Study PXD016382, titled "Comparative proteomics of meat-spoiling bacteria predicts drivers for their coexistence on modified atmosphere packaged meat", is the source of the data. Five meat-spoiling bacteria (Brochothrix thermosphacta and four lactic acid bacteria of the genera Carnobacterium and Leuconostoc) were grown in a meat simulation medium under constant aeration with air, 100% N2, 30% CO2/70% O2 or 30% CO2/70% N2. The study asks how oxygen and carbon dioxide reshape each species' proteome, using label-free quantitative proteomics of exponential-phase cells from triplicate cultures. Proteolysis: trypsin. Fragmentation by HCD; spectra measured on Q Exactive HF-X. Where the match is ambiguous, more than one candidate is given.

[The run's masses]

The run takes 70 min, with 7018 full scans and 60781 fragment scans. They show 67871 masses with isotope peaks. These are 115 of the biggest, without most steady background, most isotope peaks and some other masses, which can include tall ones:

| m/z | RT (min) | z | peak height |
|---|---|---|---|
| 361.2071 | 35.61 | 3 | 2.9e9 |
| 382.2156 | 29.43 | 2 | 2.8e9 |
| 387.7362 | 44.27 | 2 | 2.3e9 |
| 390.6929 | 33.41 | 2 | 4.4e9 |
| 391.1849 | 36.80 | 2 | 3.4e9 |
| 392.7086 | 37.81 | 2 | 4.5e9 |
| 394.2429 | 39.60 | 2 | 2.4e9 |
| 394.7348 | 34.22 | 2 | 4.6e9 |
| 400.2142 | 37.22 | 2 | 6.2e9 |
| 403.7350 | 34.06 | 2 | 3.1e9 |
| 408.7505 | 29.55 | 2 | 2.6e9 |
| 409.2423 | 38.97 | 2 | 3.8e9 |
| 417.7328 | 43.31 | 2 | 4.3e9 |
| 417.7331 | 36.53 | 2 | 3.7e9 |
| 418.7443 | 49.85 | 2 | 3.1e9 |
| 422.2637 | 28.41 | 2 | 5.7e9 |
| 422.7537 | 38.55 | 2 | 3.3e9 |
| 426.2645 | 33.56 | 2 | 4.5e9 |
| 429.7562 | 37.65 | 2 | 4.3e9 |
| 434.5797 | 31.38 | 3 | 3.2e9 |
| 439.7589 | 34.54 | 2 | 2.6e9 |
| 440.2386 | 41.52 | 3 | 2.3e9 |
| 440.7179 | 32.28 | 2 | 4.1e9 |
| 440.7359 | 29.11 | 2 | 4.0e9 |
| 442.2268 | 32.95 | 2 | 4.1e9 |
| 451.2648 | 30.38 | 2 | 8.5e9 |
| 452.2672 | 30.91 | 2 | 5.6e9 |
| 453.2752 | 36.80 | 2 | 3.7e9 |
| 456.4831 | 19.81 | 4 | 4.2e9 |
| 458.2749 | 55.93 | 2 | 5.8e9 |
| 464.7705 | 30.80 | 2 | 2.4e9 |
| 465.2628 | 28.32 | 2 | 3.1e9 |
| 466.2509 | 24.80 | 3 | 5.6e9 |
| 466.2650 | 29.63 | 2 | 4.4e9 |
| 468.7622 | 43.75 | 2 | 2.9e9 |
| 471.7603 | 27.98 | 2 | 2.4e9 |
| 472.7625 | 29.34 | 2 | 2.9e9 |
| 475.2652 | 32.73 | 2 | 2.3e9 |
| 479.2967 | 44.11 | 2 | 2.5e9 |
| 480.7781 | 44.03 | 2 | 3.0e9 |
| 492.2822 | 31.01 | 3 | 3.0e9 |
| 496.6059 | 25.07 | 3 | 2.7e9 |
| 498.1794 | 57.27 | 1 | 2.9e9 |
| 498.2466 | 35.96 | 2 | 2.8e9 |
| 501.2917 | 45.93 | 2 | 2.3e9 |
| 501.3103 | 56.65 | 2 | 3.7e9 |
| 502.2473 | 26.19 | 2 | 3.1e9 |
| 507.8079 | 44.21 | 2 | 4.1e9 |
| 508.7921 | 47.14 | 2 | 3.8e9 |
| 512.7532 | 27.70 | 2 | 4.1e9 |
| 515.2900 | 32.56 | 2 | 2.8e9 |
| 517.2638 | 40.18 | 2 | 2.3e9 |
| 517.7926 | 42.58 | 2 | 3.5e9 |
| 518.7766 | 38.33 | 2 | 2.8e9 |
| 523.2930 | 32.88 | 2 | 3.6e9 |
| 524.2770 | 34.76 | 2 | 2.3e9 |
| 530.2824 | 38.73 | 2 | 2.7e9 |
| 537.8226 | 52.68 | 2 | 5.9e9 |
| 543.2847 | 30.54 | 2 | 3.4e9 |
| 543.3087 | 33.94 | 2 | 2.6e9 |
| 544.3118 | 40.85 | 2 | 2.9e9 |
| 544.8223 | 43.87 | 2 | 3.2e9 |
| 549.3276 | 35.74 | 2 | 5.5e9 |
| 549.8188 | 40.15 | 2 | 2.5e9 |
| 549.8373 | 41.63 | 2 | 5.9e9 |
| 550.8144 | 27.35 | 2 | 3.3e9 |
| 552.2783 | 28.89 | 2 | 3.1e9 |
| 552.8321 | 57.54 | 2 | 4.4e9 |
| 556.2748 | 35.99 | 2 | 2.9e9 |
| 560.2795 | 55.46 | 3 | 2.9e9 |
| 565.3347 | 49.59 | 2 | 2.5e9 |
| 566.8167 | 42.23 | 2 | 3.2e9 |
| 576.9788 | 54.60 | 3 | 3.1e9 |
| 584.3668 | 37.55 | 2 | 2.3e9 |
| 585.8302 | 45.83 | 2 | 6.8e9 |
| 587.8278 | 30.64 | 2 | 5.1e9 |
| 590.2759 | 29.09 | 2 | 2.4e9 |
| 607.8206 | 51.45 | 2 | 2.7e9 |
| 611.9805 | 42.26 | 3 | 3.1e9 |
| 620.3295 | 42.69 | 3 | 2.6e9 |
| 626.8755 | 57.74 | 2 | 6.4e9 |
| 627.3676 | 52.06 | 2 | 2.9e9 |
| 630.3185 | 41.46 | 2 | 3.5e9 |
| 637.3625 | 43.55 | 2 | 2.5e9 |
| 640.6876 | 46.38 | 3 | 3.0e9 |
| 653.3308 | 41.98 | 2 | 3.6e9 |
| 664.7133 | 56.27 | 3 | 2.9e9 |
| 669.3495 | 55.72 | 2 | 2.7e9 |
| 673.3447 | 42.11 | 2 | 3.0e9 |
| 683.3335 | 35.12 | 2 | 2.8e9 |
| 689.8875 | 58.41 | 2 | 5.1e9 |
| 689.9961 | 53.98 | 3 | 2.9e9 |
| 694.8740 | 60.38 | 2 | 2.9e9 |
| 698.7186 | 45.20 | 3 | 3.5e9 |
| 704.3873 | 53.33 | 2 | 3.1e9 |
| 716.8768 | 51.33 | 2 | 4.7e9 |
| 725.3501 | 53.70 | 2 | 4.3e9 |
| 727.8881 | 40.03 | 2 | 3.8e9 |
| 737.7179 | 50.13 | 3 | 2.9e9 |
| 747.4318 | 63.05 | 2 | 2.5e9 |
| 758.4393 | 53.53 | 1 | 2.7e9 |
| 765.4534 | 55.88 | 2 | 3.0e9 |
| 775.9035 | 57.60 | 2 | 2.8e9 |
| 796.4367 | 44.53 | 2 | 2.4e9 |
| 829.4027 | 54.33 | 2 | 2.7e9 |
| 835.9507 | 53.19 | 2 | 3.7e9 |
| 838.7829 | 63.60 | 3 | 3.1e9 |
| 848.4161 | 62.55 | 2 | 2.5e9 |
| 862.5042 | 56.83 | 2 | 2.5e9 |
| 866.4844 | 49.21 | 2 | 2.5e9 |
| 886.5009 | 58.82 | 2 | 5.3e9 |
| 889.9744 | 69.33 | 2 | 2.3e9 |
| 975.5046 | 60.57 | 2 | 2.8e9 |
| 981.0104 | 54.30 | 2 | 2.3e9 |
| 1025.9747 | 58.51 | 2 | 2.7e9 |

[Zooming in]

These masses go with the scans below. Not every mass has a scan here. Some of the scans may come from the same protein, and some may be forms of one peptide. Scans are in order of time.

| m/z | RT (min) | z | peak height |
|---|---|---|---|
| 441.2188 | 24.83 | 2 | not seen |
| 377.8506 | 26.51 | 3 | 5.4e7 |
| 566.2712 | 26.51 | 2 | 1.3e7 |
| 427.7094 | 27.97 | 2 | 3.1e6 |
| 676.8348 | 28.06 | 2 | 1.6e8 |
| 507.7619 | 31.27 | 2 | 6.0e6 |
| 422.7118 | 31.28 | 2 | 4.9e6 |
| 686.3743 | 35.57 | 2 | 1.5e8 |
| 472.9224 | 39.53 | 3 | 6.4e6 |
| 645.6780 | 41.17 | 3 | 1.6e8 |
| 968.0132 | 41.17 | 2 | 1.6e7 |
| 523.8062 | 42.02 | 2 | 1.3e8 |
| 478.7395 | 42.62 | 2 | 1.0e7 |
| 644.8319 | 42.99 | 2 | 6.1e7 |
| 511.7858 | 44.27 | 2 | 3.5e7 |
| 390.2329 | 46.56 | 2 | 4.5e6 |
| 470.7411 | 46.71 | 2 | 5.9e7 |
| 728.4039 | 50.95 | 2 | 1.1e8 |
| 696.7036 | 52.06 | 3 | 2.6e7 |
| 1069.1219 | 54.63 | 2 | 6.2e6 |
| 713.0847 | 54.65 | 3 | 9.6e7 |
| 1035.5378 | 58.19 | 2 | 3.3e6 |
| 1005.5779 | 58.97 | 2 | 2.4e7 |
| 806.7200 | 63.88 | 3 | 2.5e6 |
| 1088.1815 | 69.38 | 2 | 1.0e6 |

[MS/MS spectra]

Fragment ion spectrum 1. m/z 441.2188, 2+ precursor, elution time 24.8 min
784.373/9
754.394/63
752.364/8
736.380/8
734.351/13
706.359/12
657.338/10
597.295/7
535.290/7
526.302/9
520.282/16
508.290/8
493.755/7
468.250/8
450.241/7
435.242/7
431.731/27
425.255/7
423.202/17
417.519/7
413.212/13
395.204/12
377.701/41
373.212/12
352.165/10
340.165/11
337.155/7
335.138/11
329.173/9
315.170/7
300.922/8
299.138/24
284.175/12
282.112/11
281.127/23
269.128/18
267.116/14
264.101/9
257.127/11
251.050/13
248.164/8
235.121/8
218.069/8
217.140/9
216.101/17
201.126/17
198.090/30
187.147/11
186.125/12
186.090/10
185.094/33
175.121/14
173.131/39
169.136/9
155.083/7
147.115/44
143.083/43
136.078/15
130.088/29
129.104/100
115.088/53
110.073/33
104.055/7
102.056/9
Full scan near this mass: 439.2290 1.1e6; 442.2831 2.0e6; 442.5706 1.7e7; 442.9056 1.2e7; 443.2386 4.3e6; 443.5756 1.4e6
Fragment matches: [(147.115, "y1"), (752.364, "y7"), (186.090, "b3"), (129.104, "y1-H2O"), (130.088, "y1-NH3"), (201.126, "y2-NH3"), (734.351, "y7-H2O")]
Putative peptide: GAGFDNTAK via the M+1 peak
Probability correct: 35%
Other contenders: anything else 65%

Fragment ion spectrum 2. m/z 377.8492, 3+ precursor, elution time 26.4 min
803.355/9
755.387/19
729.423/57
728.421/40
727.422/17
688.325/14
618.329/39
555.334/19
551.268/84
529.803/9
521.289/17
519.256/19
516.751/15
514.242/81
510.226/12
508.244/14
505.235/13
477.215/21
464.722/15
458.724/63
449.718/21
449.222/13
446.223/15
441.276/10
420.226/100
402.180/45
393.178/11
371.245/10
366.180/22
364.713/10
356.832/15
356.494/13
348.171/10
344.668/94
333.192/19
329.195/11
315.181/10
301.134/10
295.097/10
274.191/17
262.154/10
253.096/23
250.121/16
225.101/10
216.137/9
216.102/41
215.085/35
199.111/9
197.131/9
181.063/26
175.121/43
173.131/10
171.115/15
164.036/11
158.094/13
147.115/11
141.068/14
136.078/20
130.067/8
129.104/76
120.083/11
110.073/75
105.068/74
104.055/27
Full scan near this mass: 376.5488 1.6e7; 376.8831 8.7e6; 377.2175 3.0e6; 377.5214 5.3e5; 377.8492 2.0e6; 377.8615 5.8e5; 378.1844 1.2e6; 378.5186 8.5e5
Fragment matches: [(175.121, "y1"), (262.154, "y2"), (333.192, "y3"), (420.226, "y4"), (551.268, "y5"), (688.325, "y6"), (344.668, "y6++"), (803.355, "y7"), (402.180, "y7++"), (458.724, "y8++"), (216.102, "b2"), (158.094, "y1-NH3"), (315.181, "y3-H2O"), (393.178, "y7-H2O++"), (449.718, "y8-H2O++"), (514.242, "y9-NH3++"), (225.101, "DH-CO internal"), (253.096, "DH internal"), (366.180, "LDH internal"), (104.055, "immonium M"), (110.073, "immonium H")]
Putative peptide: SQLDHMSASR
Probability correct: 99%

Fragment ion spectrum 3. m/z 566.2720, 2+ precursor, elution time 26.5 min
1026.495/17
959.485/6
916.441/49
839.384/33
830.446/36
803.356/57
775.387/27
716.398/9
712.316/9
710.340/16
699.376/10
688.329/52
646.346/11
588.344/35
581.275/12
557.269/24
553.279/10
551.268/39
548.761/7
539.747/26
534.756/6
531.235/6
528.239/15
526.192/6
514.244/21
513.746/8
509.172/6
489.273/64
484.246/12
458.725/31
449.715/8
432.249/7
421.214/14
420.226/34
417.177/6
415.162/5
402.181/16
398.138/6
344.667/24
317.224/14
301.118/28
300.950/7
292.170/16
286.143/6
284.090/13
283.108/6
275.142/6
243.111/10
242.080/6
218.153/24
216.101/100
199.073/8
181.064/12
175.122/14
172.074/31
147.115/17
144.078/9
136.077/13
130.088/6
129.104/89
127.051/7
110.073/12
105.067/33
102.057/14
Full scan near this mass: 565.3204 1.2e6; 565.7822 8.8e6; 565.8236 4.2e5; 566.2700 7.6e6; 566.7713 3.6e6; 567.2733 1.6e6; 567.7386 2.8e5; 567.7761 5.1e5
Same neutral mass as scan 2, at another charge and at about the same time. Recurring here: that scan's y1, y4, y5, y6, y6++, y7, y7++ and y8++.
Fragment matches: [(175.122, "y1"), (420.226, "y4"), (551.268, "y5"), (688.329, "y6"), (344.667, "y6++"), (803.356, "y7"), (402.181, "y7++"), (916.441, "y8"), (458.725, "y8++"), (216.101, "b2"), (581.275, "b5"), (712.316, "b6"), (449.715, "y8-H2O++"), (1026.495, "y9-H2O"), (513.746, "y9-H2O++"), (514.244, "y9-NH3++"), (199.073, "b2-NH3"), (553.279, "a5"), (557.269, "parent-H2O++"), (110.073, "immonium H")]
Putative peptide: SQLDHMSASR
Probability correct: 99%
Probably co-isolated: NGENQVGDVAK (2+), giving y1 147.115, b2 172.074, y2 218.153, b3 301.118, y3 317.224, b4 415.162, y4 432.249, y5 489.273, y6 588.344, y7 716.398, y8 830.446, y9 959.485

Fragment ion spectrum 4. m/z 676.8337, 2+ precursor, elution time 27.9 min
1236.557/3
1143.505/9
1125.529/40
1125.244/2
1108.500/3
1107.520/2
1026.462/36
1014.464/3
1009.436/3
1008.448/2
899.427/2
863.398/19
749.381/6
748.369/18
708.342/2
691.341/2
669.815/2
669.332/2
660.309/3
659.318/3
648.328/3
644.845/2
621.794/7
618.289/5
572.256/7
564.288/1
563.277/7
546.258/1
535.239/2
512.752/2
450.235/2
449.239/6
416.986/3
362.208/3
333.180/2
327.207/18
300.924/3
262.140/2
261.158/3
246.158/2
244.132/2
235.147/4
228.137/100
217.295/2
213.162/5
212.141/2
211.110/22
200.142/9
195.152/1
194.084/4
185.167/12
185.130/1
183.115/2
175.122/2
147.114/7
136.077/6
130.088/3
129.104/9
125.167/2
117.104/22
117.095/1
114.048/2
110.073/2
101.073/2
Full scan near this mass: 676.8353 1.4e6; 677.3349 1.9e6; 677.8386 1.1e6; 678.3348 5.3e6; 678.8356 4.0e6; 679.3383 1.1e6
Fragment matches: [(147.114, "y1"), (261.158, "y2"), (362.208, "y3"), (449.239, "y4"), (563.277, "y5"), (691.341, "y6"), (748.369, "y7"), (863.398, "y8"), (1026.462, "y9"), (1125.529, "y10"), (228.137, "b2"), (327.207, "b3"), (129.104, "y1-H2O"), (130.088, "y1-NH3"), (244.132, "y2-NH3"), (546.258, "y5-NH3"), (1008.448, "y9-H2O"), (1009.436, "y9-NH3"), (1107.520, "y10-H2O"), (1108.500, "y10-NH3"), (1236.557, "y11-NH3"), (618.289, "y11-H2O++"), (211.110, "b2-NH3"), (200.142, "a2"), (101.073, "immonium Q"), (136.077, "immonium Y")]
Putative peptide: VQVYDGQNSTNK
Probability correct: 99%

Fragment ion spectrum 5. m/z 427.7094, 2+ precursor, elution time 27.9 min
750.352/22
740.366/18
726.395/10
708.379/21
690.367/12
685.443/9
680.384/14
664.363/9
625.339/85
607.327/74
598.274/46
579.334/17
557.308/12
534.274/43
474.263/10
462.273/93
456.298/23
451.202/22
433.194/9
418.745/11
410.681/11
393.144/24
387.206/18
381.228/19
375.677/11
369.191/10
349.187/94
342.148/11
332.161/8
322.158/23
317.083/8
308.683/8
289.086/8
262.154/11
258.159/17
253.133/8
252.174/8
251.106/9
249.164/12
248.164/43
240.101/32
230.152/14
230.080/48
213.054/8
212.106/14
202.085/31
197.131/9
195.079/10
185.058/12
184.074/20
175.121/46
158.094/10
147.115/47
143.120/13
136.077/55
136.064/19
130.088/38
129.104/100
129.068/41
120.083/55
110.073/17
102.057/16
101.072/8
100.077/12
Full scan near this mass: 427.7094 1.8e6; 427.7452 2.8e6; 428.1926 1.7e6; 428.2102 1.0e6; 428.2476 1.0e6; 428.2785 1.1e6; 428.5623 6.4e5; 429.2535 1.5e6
Fragment matches: [(175.121, "y1"), (262.154, "y2"), (349.187, "y3"), (462.273, "y4"), (625.339, "y5"), (740.366, "y6"), (230.080, "b2"), (393.144, "b3"), (158.094, "y1-NH3"), (332.161, "y3-NH3"), (607.327, "y5-H2O"), (213.054, "b2-NH3"), (202.085, "a2"), (136.077, "immonium Y")]
Putative peptide: NDYISSR
Probability correct: 99%

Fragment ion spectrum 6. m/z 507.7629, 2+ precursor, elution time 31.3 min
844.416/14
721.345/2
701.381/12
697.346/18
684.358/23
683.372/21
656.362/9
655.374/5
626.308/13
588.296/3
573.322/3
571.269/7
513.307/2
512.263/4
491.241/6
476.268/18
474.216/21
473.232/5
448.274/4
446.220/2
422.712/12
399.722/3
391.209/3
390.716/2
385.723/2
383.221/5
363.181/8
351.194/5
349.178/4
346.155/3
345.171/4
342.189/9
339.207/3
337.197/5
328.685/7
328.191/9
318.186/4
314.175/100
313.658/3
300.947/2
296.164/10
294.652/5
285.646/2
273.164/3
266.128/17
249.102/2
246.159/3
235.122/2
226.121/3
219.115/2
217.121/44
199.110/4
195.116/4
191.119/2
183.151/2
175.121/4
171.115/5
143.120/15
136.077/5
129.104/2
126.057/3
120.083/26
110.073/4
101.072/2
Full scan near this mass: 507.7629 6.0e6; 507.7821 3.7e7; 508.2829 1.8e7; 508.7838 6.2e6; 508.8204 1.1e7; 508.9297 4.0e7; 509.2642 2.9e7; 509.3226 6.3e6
Fragment matches: [(175.121, "y1"), (246.159, "y2"), (383.221, "y3"), (512.263, "y4"), (626.308, "y5"), (313.658, "y5++"), (697.346, "y6"), (349.178, "y6++"), (844.416, "y7"), (422.712, "y7++"), (171.115, "b2"), (318.186, "b3"), (143.120, "a2"), (110.073, "immonium H"), (120.083, "immonium F")]
Putative peptide: GLFANEHAR
Probability correct: 90%

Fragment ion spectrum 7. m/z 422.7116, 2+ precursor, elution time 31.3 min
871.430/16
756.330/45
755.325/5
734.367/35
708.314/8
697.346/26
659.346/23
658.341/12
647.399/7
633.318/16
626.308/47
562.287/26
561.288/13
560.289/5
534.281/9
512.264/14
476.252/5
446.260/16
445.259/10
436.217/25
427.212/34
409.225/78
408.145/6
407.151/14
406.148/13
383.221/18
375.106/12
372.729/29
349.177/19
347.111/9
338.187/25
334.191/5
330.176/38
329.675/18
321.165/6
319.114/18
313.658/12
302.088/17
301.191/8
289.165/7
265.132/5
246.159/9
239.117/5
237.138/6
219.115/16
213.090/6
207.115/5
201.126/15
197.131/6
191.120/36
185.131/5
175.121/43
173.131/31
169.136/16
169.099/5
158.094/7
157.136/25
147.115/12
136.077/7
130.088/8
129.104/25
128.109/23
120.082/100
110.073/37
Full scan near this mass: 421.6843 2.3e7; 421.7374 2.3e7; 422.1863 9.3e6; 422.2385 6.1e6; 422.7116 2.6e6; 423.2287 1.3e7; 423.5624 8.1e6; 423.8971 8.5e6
Against scan 6, the neutral mass is about 170.10 Da lighter. The two peak together, so the shorter may have broken off the longer in the ion source. Recurring here: scan 6's y1, y2, y3, y4, y5, y5++, y6 and y6++.
Fragment matches: [(175.121, "y1"), (246.159, "y2"), (383.221, "y3"), (512.264, "y4"), (626.308, "y5"), (313.658, "y5++"), (697.346, "y6"), (349.177, "y6++"), (219.115, "b2"), (158.094, "y1-NH3"), (191.120, "a2"), (110.073, "immonium H"), (120.082, "immonium F")]
Putative peptide: FANEHAR
Probability correct: 99%

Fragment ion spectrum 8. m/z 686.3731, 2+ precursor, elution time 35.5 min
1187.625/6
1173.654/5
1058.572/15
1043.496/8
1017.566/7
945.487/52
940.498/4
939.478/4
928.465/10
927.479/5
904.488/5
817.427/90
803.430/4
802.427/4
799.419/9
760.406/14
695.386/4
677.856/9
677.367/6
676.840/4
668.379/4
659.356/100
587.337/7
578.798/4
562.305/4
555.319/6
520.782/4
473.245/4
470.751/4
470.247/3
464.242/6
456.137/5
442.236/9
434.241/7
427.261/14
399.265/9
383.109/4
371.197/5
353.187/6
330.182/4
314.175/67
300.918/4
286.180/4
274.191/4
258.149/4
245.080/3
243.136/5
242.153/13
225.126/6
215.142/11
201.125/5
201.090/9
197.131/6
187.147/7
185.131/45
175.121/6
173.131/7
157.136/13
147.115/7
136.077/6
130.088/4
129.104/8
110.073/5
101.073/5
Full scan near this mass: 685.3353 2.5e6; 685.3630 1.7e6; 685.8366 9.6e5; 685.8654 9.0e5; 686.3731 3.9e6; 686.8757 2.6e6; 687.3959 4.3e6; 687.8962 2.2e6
Fragment matches: [(175.121, "y1"), (434.241, "y4"), (562.305, "y6"), (659.356, "y7"), (330.182, "y7++"), (760.406, "y8"), (817.427, "y9"), (945.487, "y10"), (473.245, "y10++"), (1058.572, "y11"), (1187.625, "y12"), (185.131, "b2"), (314.175, "b3"), (427.261, "b4"), (555.319, "b5"), (799.419, "y9-H2O"), (927.479, "y10-H2O"), (928.465, "y10-NH3"), (464.242, "y10-H2O++"), (520.782, "y11-H2O++"), (695.386, "b7-H2O"), (157.136, "a2"), (286.180, "a3"), (399.265, "a4"), (677.367, "parent-H2O++"), (677.856, "parent-NH3++"), (201.090, "AE internal"), (215.142, "EL-CO internal"), (225.126, "EL-H2O internal"), (242.153, "LQ internal"), (243.136, "EL internal"), (353.187, "ELQ-H2O internal"), (371.197, "ELQ internal"), (442.236, "AELQ internal"), (101.073, "immonium Q")]
Putative peptide: IAELQGTPGASATR
Probability correct: 99%

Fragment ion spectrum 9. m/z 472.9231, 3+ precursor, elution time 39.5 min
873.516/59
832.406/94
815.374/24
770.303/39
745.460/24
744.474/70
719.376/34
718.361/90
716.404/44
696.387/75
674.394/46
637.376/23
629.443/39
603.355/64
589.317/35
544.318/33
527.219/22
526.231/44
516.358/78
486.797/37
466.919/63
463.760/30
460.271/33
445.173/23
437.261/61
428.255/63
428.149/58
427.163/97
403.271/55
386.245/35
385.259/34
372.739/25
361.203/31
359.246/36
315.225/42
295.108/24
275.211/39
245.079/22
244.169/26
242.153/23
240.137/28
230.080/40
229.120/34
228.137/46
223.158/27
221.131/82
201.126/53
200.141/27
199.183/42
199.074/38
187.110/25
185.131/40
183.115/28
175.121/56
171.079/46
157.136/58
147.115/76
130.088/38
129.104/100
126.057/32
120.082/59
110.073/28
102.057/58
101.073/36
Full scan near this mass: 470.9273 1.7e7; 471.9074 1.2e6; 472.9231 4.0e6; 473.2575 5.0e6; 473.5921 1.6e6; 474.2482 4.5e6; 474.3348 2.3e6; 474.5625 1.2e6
Fragment matches: [(147.115, "y1"), (275.211, "y2"), (403.271, "y3"), (516.358, "y4"), (629.443, "y5"), (315.225, "y5++"), (744.474, "y6"), (372.739, "y6++"), (873.516, "y7"), (437.261, "y7++"), (486.797, "y8++"), (445.173, "b4"), (129.104, "y1-H2O"), (130.088, "y1-NH3"), (385.259, "y3-H2O"), (386.245, "y3-NH3"), (428.255, "y7-H2O++"), (199.074, "b2-NH3"), (427.163, "b4-H2O"), (428.149, "b4-NH3"), (526.231, "b5-H2O"), (527.219, "b5-NH3"), (770.303, "b7-H2O"), (101.073, "a1"), (466.919, "parent-H2O+++"), (102.057, "immonium E")]
Putative peptide: QSNDVEDLIQKK
Probability correct: 99%

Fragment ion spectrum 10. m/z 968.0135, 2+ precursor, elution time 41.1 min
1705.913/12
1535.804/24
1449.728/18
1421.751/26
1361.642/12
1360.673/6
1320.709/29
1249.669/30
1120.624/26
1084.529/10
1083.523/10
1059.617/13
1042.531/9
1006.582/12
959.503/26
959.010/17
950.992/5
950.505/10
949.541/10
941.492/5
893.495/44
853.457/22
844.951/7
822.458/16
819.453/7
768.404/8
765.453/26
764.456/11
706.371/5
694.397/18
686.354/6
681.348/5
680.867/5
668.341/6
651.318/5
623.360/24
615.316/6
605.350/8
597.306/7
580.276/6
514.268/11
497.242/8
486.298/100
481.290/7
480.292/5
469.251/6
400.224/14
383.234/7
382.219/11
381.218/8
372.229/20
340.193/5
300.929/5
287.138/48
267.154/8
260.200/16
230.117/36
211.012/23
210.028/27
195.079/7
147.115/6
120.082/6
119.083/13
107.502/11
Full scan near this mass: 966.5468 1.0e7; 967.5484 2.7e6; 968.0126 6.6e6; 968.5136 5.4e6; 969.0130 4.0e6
Fragment matches: [(147.115, "y1"), (260.200, "y2"), (486.298, "y4"), (623.360, "y5"), (694.397, "y6"), (822.458, "y7"), (893.495, "y8"), (1006.582, "y9"), (1120.624, "y10"), (1249.669, "y11"), (1320.709, "y12"), (1421.751, "y13"), (1535.804, "y14"), (768.404, "y14++"), (1705.913, "y16"), (853.457, "y16++"), (230.117, "b2"), (287.138, "b3"), (400.224, "b4"), (514.268, "b5"), (615.316, "b6"), (686.354, "b7"), (1042.531, "b10"), (1449.728, "b14"), (605.350, "y5-H2O"), (844.951, "y16-NH3++"), (497.242, "b5-NH3"), (597.306, "b6-H2O"), (668.341, "b7-H2O"), (372.229, "a4"), (959.010, "parent-H2O++"), (959.503, "parent-NH3++"), (340.193, "PEI internal")]
Putative peptide: TQGLNTAENIAQAHPEIK
Probability correct: 99%

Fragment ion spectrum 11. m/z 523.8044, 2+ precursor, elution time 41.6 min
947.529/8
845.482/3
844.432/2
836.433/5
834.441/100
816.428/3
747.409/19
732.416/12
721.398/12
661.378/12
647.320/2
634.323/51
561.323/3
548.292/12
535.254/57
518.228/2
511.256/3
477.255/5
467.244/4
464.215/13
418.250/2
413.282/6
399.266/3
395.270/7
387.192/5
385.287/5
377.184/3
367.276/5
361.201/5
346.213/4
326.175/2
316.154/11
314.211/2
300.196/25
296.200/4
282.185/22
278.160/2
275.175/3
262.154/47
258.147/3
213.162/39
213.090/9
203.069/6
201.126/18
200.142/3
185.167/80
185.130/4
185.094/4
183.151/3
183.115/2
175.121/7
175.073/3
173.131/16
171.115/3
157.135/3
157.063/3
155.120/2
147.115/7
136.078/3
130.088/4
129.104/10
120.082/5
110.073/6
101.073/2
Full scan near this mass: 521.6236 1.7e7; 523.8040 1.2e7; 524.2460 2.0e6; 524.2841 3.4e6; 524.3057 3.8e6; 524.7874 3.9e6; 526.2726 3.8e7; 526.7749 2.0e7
Fragment matches: [(175.121, "y1"), (262.154, "y2"), (377.184, "y3"), (464.215, "y4"), (535.254, "y5"), (634.323, "y6"), (747.409, "y7"), (834.441, "y8"), (947.529, "y9"), (213.162, "b2"), (300.196, "b3"), (413.282, "b4"), (518.228, "y5-NH3"), (816.428, "y8-H2O"), (282.185, "b3-H2O"), (395.270, "b4-H2O"), (185.167, "a2"), (385.287, "a4"), (171.115, "VA internal"), (173.131, "LS-CO internal"), (183.115, "LS-H2O internal"), (201.126, "LS internal"), (258.147, "VAS internal"), (296.200, "LSL-H2O internal"), (314.211, "LSL internal")]
Putative peptide: VLSLVASDSR
Probability correct: 99%
Probably co-isolated: SDLAIAMAQK (2+), giving y1 147.115, b2 203.069, y2 275.175, b3 316.154, y3 346.213, b4 387.192, y4 477.255, y5 548.292, y6 661.378, y7 732.416

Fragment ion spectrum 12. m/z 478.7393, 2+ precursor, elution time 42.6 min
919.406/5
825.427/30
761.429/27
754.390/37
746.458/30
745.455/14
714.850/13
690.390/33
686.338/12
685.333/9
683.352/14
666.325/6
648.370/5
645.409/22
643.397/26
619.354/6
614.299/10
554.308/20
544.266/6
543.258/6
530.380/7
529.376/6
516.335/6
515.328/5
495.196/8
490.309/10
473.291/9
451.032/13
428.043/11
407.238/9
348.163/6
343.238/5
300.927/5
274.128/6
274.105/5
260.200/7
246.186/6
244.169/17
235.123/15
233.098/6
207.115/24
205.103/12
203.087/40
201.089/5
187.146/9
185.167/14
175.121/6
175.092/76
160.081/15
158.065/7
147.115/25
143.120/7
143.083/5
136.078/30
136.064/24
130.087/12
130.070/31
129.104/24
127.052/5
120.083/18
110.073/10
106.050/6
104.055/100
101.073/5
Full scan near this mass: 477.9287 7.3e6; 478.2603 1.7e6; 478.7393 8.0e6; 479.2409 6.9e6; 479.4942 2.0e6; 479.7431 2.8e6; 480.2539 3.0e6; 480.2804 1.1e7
Fragment matches: [(147.115, "y1"), (260.200, "y2"), (407.238, "y3"), (554.308, "y4"), (683.352, "y5"), (754.390, "y6"), (825.427, "y7"), (203.087, "b2"), (274.128, "b3"), (129.104, "y1-H2O"), (130.087, "y1-NH3"), (343.238, "y3-CH4SO"), (490.309, "y4-CH4SO"), (619.354, "y5-CH4SO"), (666.325, "y5-NH3"), (690.390, "y6-CH4SO"), (761.429, "y7-CH4SO"), (175.092, "a2"), (495.196, "AEFM[+15.9949] internal"), (104.055, "immonium M"), (120.083, "immonium F")]
Putative peptide: MAAEFM[+15.9949]IK
Probability correct: 99%
Probably co-isolated: RADEAAAVMGLTPK (3+), giving y2 244.169, y5 515.328, b5 543.258, b6 614.299, b7 685.333

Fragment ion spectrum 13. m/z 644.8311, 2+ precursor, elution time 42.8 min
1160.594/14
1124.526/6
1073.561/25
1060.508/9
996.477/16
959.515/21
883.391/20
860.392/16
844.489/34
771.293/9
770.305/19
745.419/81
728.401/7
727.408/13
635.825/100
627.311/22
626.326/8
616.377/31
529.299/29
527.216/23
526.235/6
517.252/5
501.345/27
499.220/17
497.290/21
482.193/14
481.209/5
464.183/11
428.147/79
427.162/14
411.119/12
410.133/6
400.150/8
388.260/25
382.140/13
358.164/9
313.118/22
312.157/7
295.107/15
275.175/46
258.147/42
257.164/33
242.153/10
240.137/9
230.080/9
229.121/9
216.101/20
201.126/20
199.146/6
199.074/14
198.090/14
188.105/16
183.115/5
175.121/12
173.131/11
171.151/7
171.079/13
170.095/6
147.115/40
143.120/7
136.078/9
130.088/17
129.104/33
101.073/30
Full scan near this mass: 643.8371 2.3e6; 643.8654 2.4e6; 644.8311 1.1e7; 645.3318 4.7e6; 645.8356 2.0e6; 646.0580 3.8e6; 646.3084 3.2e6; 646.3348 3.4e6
Relative to scan 9, the neutral mass is about 128.10 Da lighter. The peaks in common include scan 9's y1. Shifted by that mass: scan 9's y3 to 275.175 (y2 here), y4 to 388.260 (y3 here), y5 to 501.345 (y4 here), y6 to 616.377 (y5 here), y7 to 745.419 (y6 here).
Fragment matches: [(147.115, "y1"), (275.175, "y2"), (388.260, "y3"), (501.345, "y4"), (616.377, "y5"), (745.419, "y6"), (844.489, "y7"), (959.515, "y8"), (1073.561, "y9"), (1160.594, "y10"), (216.101, "b2"), (129.104, "y1-H2O"), (130.088, "y1-NH3"), (257.164, "y2-H2O"), (258.147, "y2-NH3"), (727.408, "y6-H2O"), (198.090, "b2-H2O"), (199.074, "b2-NH3"), (313.118, "b3-NH3"), (427.162, "b4-H2O"), (428.147, "b4-NH3"), (526.235, "b5-H2O"), (527.216, "b5-NH3"), (770.305, "b7-H2O"), (771.293, "b7-NH3"), (883.391, "b8-H2O"), (996.477, "b9-H2O"), (1124.526, "b10-H2O"), (101.073, "a1"), (188.105, "a2"), (635.825, "parent-H2O++"), (201.126, "VE-CO internal"), (229.121, "VE internal"), (230.080, "ND internal"), (242.153, "IQ internal"), (358.164, "EDL internal")]
Putative peptide: QSNDVEDLIQK
Probability correct: 99%

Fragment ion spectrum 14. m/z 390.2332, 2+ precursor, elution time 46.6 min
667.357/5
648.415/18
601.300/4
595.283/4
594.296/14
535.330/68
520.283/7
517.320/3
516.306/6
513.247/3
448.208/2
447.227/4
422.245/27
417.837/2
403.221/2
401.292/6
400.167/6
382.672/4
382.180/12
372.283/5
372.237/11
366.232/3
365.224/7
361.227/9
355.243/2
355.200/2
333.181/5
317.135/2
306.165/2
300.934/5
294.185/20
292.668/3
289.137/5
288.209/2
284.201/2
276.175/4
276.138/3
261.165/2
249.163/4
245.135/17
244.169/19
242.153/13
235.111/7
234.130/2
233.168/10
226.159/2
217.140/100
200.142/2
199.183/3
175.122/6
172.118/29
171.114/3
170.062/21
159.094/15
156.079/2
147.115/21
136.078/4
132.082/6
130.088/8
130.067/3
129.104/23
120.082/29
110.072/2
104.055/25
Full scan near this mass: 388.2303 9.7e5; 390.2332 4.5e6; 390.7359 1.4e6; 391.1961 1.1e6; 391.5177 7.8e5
Fragment matches: [(147.115, "y1"), (294.185, "y2"), (365.224, "y3"), (422.245, "y4"), (535.330, "y5"), (648.415, "y6"), (245.135, "b2"), (129.104, "y1-H2O"), (130.088, "y1-NH3"), (276.175, "y2-H2O"), (217.140, "a2"), (171.114, "IG internal"), (242.153, "IGA internal"), (276.138, "GAF internal"), (284.201, "IIG internal"), (104.055, "immonium M"), (120.082, "immonium F")]
Putative peptide: MIIGAFK
Probability correct: 99%

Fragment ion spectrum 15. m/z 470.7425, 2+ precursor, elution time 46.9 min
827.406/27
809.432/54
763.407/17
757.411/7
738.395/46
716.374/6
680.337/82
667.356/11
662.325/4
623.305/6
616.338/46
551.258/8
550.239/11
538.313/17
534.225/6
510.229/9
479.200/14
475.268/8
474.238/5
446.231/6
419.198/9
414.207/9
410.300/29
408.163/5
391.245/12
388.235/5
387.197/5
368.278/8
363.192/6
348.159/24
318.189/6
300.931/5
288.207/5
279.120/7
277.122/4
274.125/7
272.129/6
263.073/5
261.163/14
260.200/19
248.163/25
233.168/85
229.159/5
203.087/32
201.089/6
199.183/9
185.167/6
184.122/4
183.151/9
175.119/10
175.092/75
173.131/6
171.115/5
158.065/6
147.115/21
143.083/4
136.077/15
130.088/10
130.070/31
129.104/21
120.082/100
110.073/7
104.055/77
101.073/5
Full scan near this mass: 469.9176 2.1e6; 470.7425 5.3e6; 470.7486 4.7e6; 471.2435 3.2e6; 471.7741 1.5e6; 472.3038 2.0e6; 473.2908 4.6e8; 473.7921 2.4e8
Against scan 12, this peptide measures about 15.99 Da lighter. Shared peaks include scan 12's b2, b3, y1 and y2. Shifted by that mass: that scan's y3 to 391.245, y4 to 538.313, y5 to 667.356, y6 to 738.395, y7 to 809.432.
Fragment matches: [(147.115, "y1"), (260.200, "y2"), (391.245, "y3"), (538.313, "y4"), (667.356, "y5"), (738.395, "y6"), (809.432, "y7"), (203.087, "b2"), (274.125, "b3"), (550.239, "b5"), (129.104, "y1-H2O"), (130.088, "y1-NH3"), (175.092, "a2"), (143.083, "AA internal"), (201.089, "AE internal"), (272.129, "AAE internal"), (277.122, "EF internal"), (279.120, "FM internal"), (348.159, "AEF internal"), (408.163, "EFM internal"), (419.198, "AAEF internal"), (479.200, "AEFM internal"), (104.055, "immonium M"), (120.082, "immonium F")]
Putative peptide: MAAEFMIK
Probability correct: 99%
Probably co-isolated: LFGLM[+15.9949]DTK (2+), giving y2 248.163, b2 261.163, y3 363.192, y4 510.229, y6 680.337, y7 827.406

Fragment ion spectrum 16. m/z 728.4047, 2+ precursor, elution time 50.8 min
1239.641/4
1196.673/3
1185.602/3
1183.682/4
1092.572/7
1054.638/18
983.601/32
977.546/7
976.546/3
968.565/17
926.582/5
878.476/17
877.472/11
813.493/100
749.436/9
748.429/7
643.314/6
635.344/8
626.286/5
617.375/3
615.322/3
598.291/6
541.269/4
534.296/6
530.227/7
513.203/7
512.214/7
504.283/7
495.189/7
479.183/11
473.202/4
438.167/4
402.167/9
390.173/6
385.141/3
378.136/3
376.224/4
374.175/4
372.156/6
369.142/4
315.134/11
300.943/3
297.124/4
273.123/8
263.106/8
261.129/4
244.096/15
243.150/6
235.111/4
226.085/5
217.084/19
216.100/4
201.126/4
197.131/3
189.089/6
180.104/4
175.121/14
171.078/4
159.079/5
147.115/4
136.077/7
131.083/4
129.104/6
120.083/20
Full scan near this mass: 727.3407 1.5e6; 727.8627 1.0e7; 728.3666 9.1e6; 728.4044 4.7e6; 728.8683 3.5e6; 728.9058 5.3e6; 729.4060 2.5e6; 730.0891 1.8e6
Fragment matches: [(175.121, "y1"), (504.283, "y4"), (617.375, "y5"), (813.493, "y7"), (926.582, "y8"), (983.601, "y9"), (1054.638, "y10"), (1183.682, "y11"), (159.079, "b2"), (273.123, "b3"), (402.167, "b4"), (473.202, "b5"), (530.227, "b6"), (643.314, "b7"), (385.141, "b4-NH3"), (512.214, "b6-H2O"), (513.203, "b6-NH3"), (626.286, "b7-NH3"), (131.083, "a2"), (615.322, "a7"), (197.131, "PV internal"), (216.100, "NE-CO internal"), (226.085, "NE-H2O internal"), (244.096, "NE internal"), (297.124, "ANE-H2O internal"), (315.134, "ANE internal"), (372.156, "NEAG internal")]
Putative peptide: SANEAGIPVITIDR
Probability correct: 99%
Probably co-isolated: TDFDVELTSAGTAK (2+), giving y1 147.115, b2 217.084, y4 376.224, b4 479.183, y6 534.296, y7 635.344, y8 748.429, y9 877.472, y10 976.546

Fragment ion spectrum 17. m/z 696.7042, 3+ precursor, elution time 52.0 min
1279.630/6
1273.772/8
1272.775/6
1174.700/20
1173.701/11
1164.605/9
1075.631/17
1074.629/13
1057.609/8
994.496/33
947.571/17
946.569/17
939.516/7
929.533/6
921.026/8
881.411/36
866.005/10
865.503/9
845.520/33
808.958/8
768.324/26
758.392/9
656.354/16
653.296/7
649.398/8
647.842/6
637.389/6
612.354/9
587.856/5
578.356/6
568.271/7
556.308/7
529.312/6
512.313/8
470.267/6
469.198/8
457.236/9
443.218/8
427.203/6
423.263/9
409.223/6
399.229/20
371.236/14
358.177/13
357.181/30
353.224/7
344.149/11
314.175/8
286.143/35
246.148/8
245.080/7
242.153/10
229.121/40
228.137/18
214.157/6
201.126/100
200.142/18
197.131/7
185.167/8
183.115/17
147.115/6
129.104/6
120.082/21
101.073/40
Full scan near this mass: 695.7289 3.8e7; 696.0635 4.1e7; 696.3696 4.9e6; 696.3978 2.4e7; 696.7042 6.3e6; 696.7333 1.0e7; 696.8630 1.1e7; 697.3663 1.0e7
Fragment matches: [(147.115, "y1"), (612.354, "y5"), (939.516, "y8"), (656.354, "y11++"), (228.137, "b2"), (129.104, "y1-H2O"), (647.842, "y11-NH3++"), (758.392, "b7-H2O"), (101.073, "a1"), (200.142, "a2"), (120.082, "immonium F")]
Putative peptide: QVFSISNPFQNNVTVQHK via the M+1 peak
Probability correct: 75%
Other contenders: anything else 25%

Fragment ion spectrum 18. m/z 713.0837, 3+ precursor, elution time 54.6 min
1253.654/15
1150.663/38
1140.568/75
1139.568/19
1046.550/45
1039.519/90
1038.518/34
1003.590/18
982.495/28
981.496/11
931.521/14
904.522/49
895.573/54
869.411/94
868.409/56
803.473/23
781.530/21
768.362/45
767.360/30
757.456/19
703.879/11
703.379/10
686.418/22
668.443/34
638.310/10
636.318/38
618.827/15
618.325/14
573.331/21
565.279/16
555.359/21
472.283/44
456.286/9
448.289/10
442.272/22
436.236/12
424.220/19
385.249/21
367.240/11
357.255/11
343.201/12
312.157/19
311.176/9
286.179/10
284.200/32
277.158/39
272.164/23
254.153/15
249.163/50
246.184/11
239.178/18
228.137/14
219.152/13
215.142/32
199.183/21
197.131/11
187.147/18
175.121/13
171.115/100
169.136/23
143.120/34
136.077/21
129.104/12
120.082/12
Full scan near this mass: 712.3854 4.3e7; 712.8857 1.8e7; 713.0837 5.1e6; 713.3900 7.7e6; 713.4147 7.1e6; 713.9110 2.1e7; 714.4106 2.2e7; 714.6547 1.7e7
Fragment matches: [(246.184, "y2"), (472.283, "y4"), (573.331, "y5"), (686.418, "y6"), (757.456, "y7"), (931.521, "y9"), (1046.550, "y10"), (343.201, "b3"), (442.272, "b4"), (555.359, "b5"), (668.443, "b6"), (781.530, "b7"), (895.573, "b8"), (448.289, "b8++"), (129.104, "y1-H2O"), (254.153, "SAI-H2O internal"), (272.164, "SAI internal"), (286.179, "AIT internal"), (311.176, "NPV internal"), (312.157, "PVD internal")]
Putative peptide: KVDVLIINPVDSSAITPEVK
Probability correct: 99%
Probably co-isolated: VALTGLTMAENFR (2+), giving b2 171.115, y1 175.121, b3 284.200, b4 385.249, y3 436.236, y4 565.279, y5 636.318, y6 767.360, y7 868.409, y8 981.496, y9 1038.518, y10 1139.568

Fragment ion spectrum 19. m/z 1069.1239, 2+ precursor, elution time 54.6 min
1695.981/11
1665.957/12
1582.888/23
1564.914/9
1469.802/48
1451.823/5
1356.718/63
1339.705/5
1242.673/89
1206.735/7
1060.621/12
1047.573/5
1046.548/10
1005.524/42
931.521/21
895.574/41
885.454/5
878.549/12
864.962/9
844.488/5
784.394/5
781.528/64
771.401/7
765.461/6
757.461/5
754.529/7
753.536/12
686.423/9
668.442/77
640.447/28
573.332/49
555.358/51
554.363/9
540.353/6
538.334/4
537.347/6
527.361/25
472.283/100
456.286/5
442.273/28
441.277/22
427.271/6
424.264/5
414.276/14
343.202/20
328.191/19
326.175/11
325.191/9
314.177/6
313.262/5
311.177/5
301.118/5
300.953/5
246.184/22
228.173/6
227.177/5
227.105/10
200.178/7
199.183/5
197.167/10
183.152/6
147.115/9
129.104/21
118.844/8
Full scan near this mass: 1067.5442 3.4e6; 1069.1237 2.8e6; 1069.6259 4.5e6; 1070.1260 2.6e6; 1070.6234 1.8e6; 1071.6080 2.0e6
The same neutral mass as scan 18, in a different charge state and at about the same time. The peaks in common include scan 18's b8, y2, y4, y5, y6, y7, y9 and y10.
Fragment matches: [(147.115, "y1"), (246.184, "y2"), (472.283, "y4"), (573.332, "y5"), (686.423, "y6"), (757.461, "y7"), (844.488, "y8"), (931.521, "y9"), (1046.548, "y10"), (1242.673, "y12"), (1356.718, "y13"), (1469.802, "y14"), (1582.888, "y15"), (1695.981, "y16"), (228.173, "b2"), (343.202, "b3"), (442.273, "b4"), (555.358, "b5"), (668.442, "b6"), (781.528, "b7"), (895.574, "b8"), (1206.735, "b11"), (1451.823, "b14"), (1564.914, "b15"), (1665.957, "b16"), (129.104, "y1-H2O"), (325.191, "b3-H2O"), (326.175, "b3-NH3"), (424.264, "b4-H2O"), (537.347, "b5-H2O"), (538.334, "b5-NH3"), (878.549, "b8-NH3"), (200.178, "a2"), (414.276, "a4"), (527.361, "a5"), (640.447, "a6"), (753.536, "a7"), (199.183, "LI-CO internal"), (227.105, "PE internal"), (227.177, "LI internal"), (311.177, "NPV internal"), (314.177, "VDV internal"), (328.191, "DVL internal"), (441.277, "DVLI internal")]
Putative peptide: KVDVLIINPVDSSAITPEVK
Probability correct: 99%

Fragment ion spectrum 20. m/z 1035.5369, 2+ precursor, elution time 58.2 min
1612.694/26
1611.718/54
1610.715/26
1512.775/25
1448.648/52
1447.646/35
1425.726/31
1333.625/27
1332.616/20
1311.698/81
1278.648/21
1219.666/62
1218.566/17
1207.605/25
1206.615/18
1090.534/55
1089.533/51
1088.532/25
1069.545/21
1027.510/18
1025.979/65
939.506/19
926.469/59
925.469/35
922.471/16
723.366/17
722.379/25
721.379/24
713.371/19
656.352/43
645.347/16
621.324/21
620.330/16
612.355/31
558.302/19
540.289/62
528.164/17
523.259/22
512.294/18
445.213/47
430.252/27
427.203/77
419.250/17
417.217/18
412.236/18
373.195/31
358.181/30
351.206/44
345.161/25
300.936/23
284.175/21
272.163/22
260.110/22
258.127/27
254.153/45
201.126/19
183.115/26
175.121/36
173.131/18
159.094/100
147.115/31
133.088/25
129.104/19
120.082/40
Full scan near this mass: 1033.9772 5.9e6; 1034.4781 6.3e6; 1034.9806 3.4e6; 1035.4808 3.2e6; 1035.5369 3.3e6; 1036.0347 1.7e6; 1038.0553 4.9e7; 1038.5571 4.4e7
Fragment matches: [(147.115, "y1"), (284.175, "y2"), (412.236, "y3"), (612.355, "y5"), (939.506, "y8"), (1311.698, "y11"), (656.352, "y11++"), (713.371, "y12++"), (1512.775, "y13"), (358.181, "b3"), (445.213, "b4"), (558.302, "b5"), (129.104, "y1-H2O"), (427.203, "b4-H2O"), (540.289, "b5-H2O"), (183.115, "a2"), (417.217, "a4"), (120.082, "immonium F")]
Putative peptide: [-17.0265]-QVFSISNPFQNNVTVQHK
Probability correct: 99%
Probably co-isolated: ISAWYDNEYGFTSNMIR (2+), giving y1 175.121, b2 201.126, b3 272.163, y3 419.250, y5 620.330, y6 721.379, y8 925.469, y9 1088.532

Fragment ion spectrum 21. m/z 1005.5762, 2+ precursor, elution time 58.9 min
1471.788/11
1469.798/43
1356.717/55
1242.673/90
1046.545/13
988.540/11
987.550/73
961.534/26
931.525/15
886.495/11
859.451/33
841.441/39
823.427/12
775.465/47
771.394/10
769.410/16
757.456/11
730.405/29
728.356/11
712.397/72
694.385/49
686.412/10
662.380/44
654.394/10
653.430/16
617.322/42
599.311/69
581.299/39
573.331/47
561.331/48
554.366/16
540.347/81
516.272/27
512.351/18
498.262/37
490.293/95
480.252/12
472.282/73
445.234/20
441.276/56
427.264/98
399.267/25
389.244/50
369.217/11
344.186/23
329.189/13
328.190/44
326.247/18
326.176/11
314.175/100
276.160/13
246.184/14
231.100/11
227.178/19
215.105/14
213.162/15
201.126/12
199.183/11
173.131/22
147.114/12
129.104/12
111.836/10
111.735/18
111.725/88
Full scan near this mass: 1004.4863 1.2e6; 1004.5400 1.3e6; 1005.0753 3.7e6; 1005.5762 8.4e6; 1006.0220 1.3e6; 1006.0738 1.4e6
Fragment matches: [(147.114, "y1"), (246.184, "y2"), (472.282, "y4"), (573.331, "y5"), (686.412, "y6"), (757.456, "y7"), (931.525, "y9"), (1046.545, "y10"), (1242.673, "y12"), (1356.717, "y13"), (1469.798, "y14"), (215.105, "b2"), (314.175, "b3"), (427.264, "b4"), (540.347, "b5"), (653.430, "b6"), (129.104, "y1-H2O"), (399.267, "a4"), (512.351, "a5"), (326.176, "PEV internal"), (326.247, "VLI internal"), (328.190, "DVL internal"), (441.276, "DVLI internal")]
Putative peptide: VDVLIINPVDSSAITPEVK via the M+1 peak
Probability correct: 99%

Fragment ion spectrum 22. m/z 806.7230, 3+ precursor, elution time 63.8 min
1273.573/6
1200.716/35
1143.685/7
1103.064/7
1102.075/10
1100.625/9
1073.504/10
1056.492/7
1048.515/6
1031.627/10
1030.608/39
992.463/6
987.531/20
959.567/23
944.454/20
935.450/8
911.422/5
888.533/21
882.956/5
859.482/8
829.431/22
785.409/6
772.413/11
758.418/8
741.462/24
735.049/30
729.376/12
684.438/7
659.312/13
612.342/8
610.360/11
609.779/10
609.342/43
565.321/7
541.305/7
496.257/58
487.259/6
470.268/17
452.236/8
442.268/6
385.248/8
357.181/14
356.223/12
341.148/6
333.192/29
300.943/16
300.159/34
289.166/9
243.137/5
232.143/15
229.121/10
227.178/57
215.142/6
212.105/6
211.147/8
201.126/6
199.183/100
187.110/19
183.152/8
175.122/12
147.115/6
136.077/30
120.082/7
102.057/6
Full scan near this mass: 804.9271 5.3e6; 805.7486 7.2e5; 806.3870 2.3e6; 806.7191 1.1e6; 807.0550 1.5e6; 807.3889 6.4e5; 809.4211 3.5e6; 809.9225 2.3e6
Fragment matches: no ion series assigned
Putative peptide: unidentified

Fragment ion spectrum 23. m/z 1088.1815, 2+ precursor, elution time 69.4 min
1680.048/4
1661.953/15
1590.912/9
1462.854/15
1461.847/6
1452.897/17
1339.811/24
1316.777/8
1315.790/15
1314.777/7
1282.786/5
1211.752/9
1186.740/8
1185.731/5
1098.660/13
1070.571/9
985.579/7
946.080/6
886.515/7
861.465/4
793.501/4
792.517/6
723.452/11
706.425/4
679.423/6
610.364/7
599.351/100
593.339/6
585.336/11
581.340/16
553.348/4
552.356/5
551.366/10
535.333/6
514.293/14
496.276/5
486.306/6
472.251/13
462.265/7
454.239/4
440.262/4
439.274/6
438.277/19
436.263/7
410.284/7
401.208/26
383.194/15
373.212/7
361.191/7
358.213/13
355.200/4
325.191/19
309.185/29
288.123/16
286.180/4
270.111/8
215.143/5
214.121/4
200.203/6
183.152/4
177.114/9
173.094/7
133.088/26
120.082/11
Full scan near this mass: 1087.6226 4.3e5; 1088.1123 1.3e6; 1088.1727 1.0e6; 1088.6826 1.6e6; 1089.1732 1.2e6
Fragment matches: [(358.213, "y3"), (886.515, "y8"), (985.579, "y9"), (1098.660, "y10"), (1211.752, "y11"), (1282.786, "y12"), (1339.811, "y13"), (1452.897, "y14"), (173.094, "b2"), (286.180, "b3"), (610.364, "b6"), (723.452, "b7"), (593.339, "b6-NH3"), (706.425, "b7-NH3"), (325.191, "PLN internal"), (438.277, "IPLN internal"), (551.366, "PLNIL internal")]
Putative peptide: TAIPLNILGAIIVTSILNPNK
Probability correct: 90%

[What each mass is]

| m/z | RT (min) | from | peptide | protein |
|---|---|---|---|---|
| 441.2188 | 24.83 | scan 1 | GAGFDNTAK via the M+1 peak (only a guess) | D-ribose ABC transporter substrate-binding protein (A0AB35FZ68), if the peptide is right |
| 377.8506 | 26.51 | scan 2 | SQLDHMSASR | NupC/NupG family nucleoside CNT transporter (A0AB35FYP6) |
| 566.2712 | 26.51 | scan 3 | SQLDHMSASR | NupC/NupG family nucleoside CNT transporter (A0AB35FYP6) |
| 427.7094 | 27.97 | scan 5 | NDYISSR | NupC/NupG family nucleoside CNT transporter (A0AB35FYP6) |
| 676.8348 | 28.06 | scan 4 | VQVYDGQNSTNK | D-ribose ABC transporter substrate-binding protein (A0AB35FZ68) |
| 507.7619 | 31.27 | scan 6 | GLFANEHAR | NupC/NupG family nucleoside CNT transporter (A0AB35FYP6) |
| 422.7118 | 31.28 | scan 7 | FANEHAR | NupC/NupG family nucleoside CNT transporter (A0AB35FYP6) |
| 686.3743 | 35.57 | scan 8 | IAELQGTPGASATR | D-ribose ABC transporter substrate-binding protein (A0AB35FZ68) |
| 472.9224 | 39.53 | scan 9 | QSNDVEDLIQKK | D-ribose ABC transporter substrate-binding protein (A0AB35FZ68) |
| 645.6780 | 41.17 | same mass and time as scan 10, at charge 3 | TQGLNTAENIAQAHPEIK | D-ribose ABC transporter substrate-binding protein (A0AB35FZ68) |
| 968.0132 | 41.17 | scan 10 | TQGLNTAENIAQAHPEIK | D-ribose ABC transporter substrate-binding protein (A0AB35FZ68) |
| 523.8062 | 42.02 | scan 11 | VLSLVASDSR | D-ribose ABC transporter substrate-binding protein (A0AB35FZ68) |
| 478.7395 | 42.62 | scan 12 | MAAEFM[+15.9949]IK | D-ribose ABC transporter substrate-binding protein (A0AB35FZ68) |
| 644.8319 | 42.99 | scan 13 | QSNDVEDLIQK | D-ribose ABC transporter substrate-binding protein (A0AB35FZ68) |
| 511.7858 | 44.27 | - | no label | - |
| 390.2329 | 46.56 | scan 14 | MIIGAFK | NupC/NupG family nucleoside CNT transporter (A0AB35FYP6) |
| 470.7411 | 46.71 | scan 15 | MAAEFMIK | D-ribose ABC transporter substrate-binding protein (A0AB35FZ68) |
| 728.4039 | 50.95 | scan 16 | SANEAGIPVITIDR | D-ribose ABC transporter substrate-binding protein (A0AB35FZ68) |
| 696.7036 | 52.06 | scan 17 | QVFSISNPFQNNVTVQHK via the M+1 peak (uncertain) | D-ribose ABC transporter substrate-binding protein (A0AB35FZ68), if the peptide is right |
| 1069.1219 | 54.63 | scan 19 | KVDVLIINPVDSSAITPEVK | D-ribose ABC transporter substrate-binding protein (A0AB35FZ68) |
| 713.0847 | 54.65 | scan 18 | KVDVLIINPVDSSAITPEVK | D-ribose ABC transporter substrate-binding protein (A0AB35FZ68) |
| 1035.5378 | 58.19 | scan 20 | [-17.0265]-QVFSISNPFQNNVTVQHK | D-ribose ABC transporter substrate-binding protein (A0AB35FZ68) |
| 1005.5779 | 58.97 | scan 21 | VDVLIINPVDSSAITPEVK via the M+1 peak | D-ribose ABC transporter substrate-binding protein (A0AB35FZ68) |
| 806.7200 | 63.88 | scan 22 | no label | - |
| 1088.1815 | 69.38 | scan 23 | TAIPLNILGAIIVTSILNPNK | NupC/NupG family nucleoside CNT transporter (A0AB35FYP6) |

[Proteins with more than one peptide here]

- Scans 2, 3, 5, 6, 7, 14 and 23: 6 peptides of NupC/NupG family nucleoside CNT transporter (KII88_04165, A0AB35FYP6). These scans cover residues 157-166, 197-217, 337-345, 363-369 and 377-383 of its 407 residues.
- Scans 4, 8, 9, 10, 11, 12, 13, 15, 16, 18, 19, 20 and 21: 11 peptides of D-ribose ABC transporter substrate-binding protein (KII88_04190, A0AB35FZ68). These scans cover residues 27-44, 81-137, 144-153, 158-165, 173-186 and 213-230 of its 318 residues. Scans 1 and 17 may belong here too.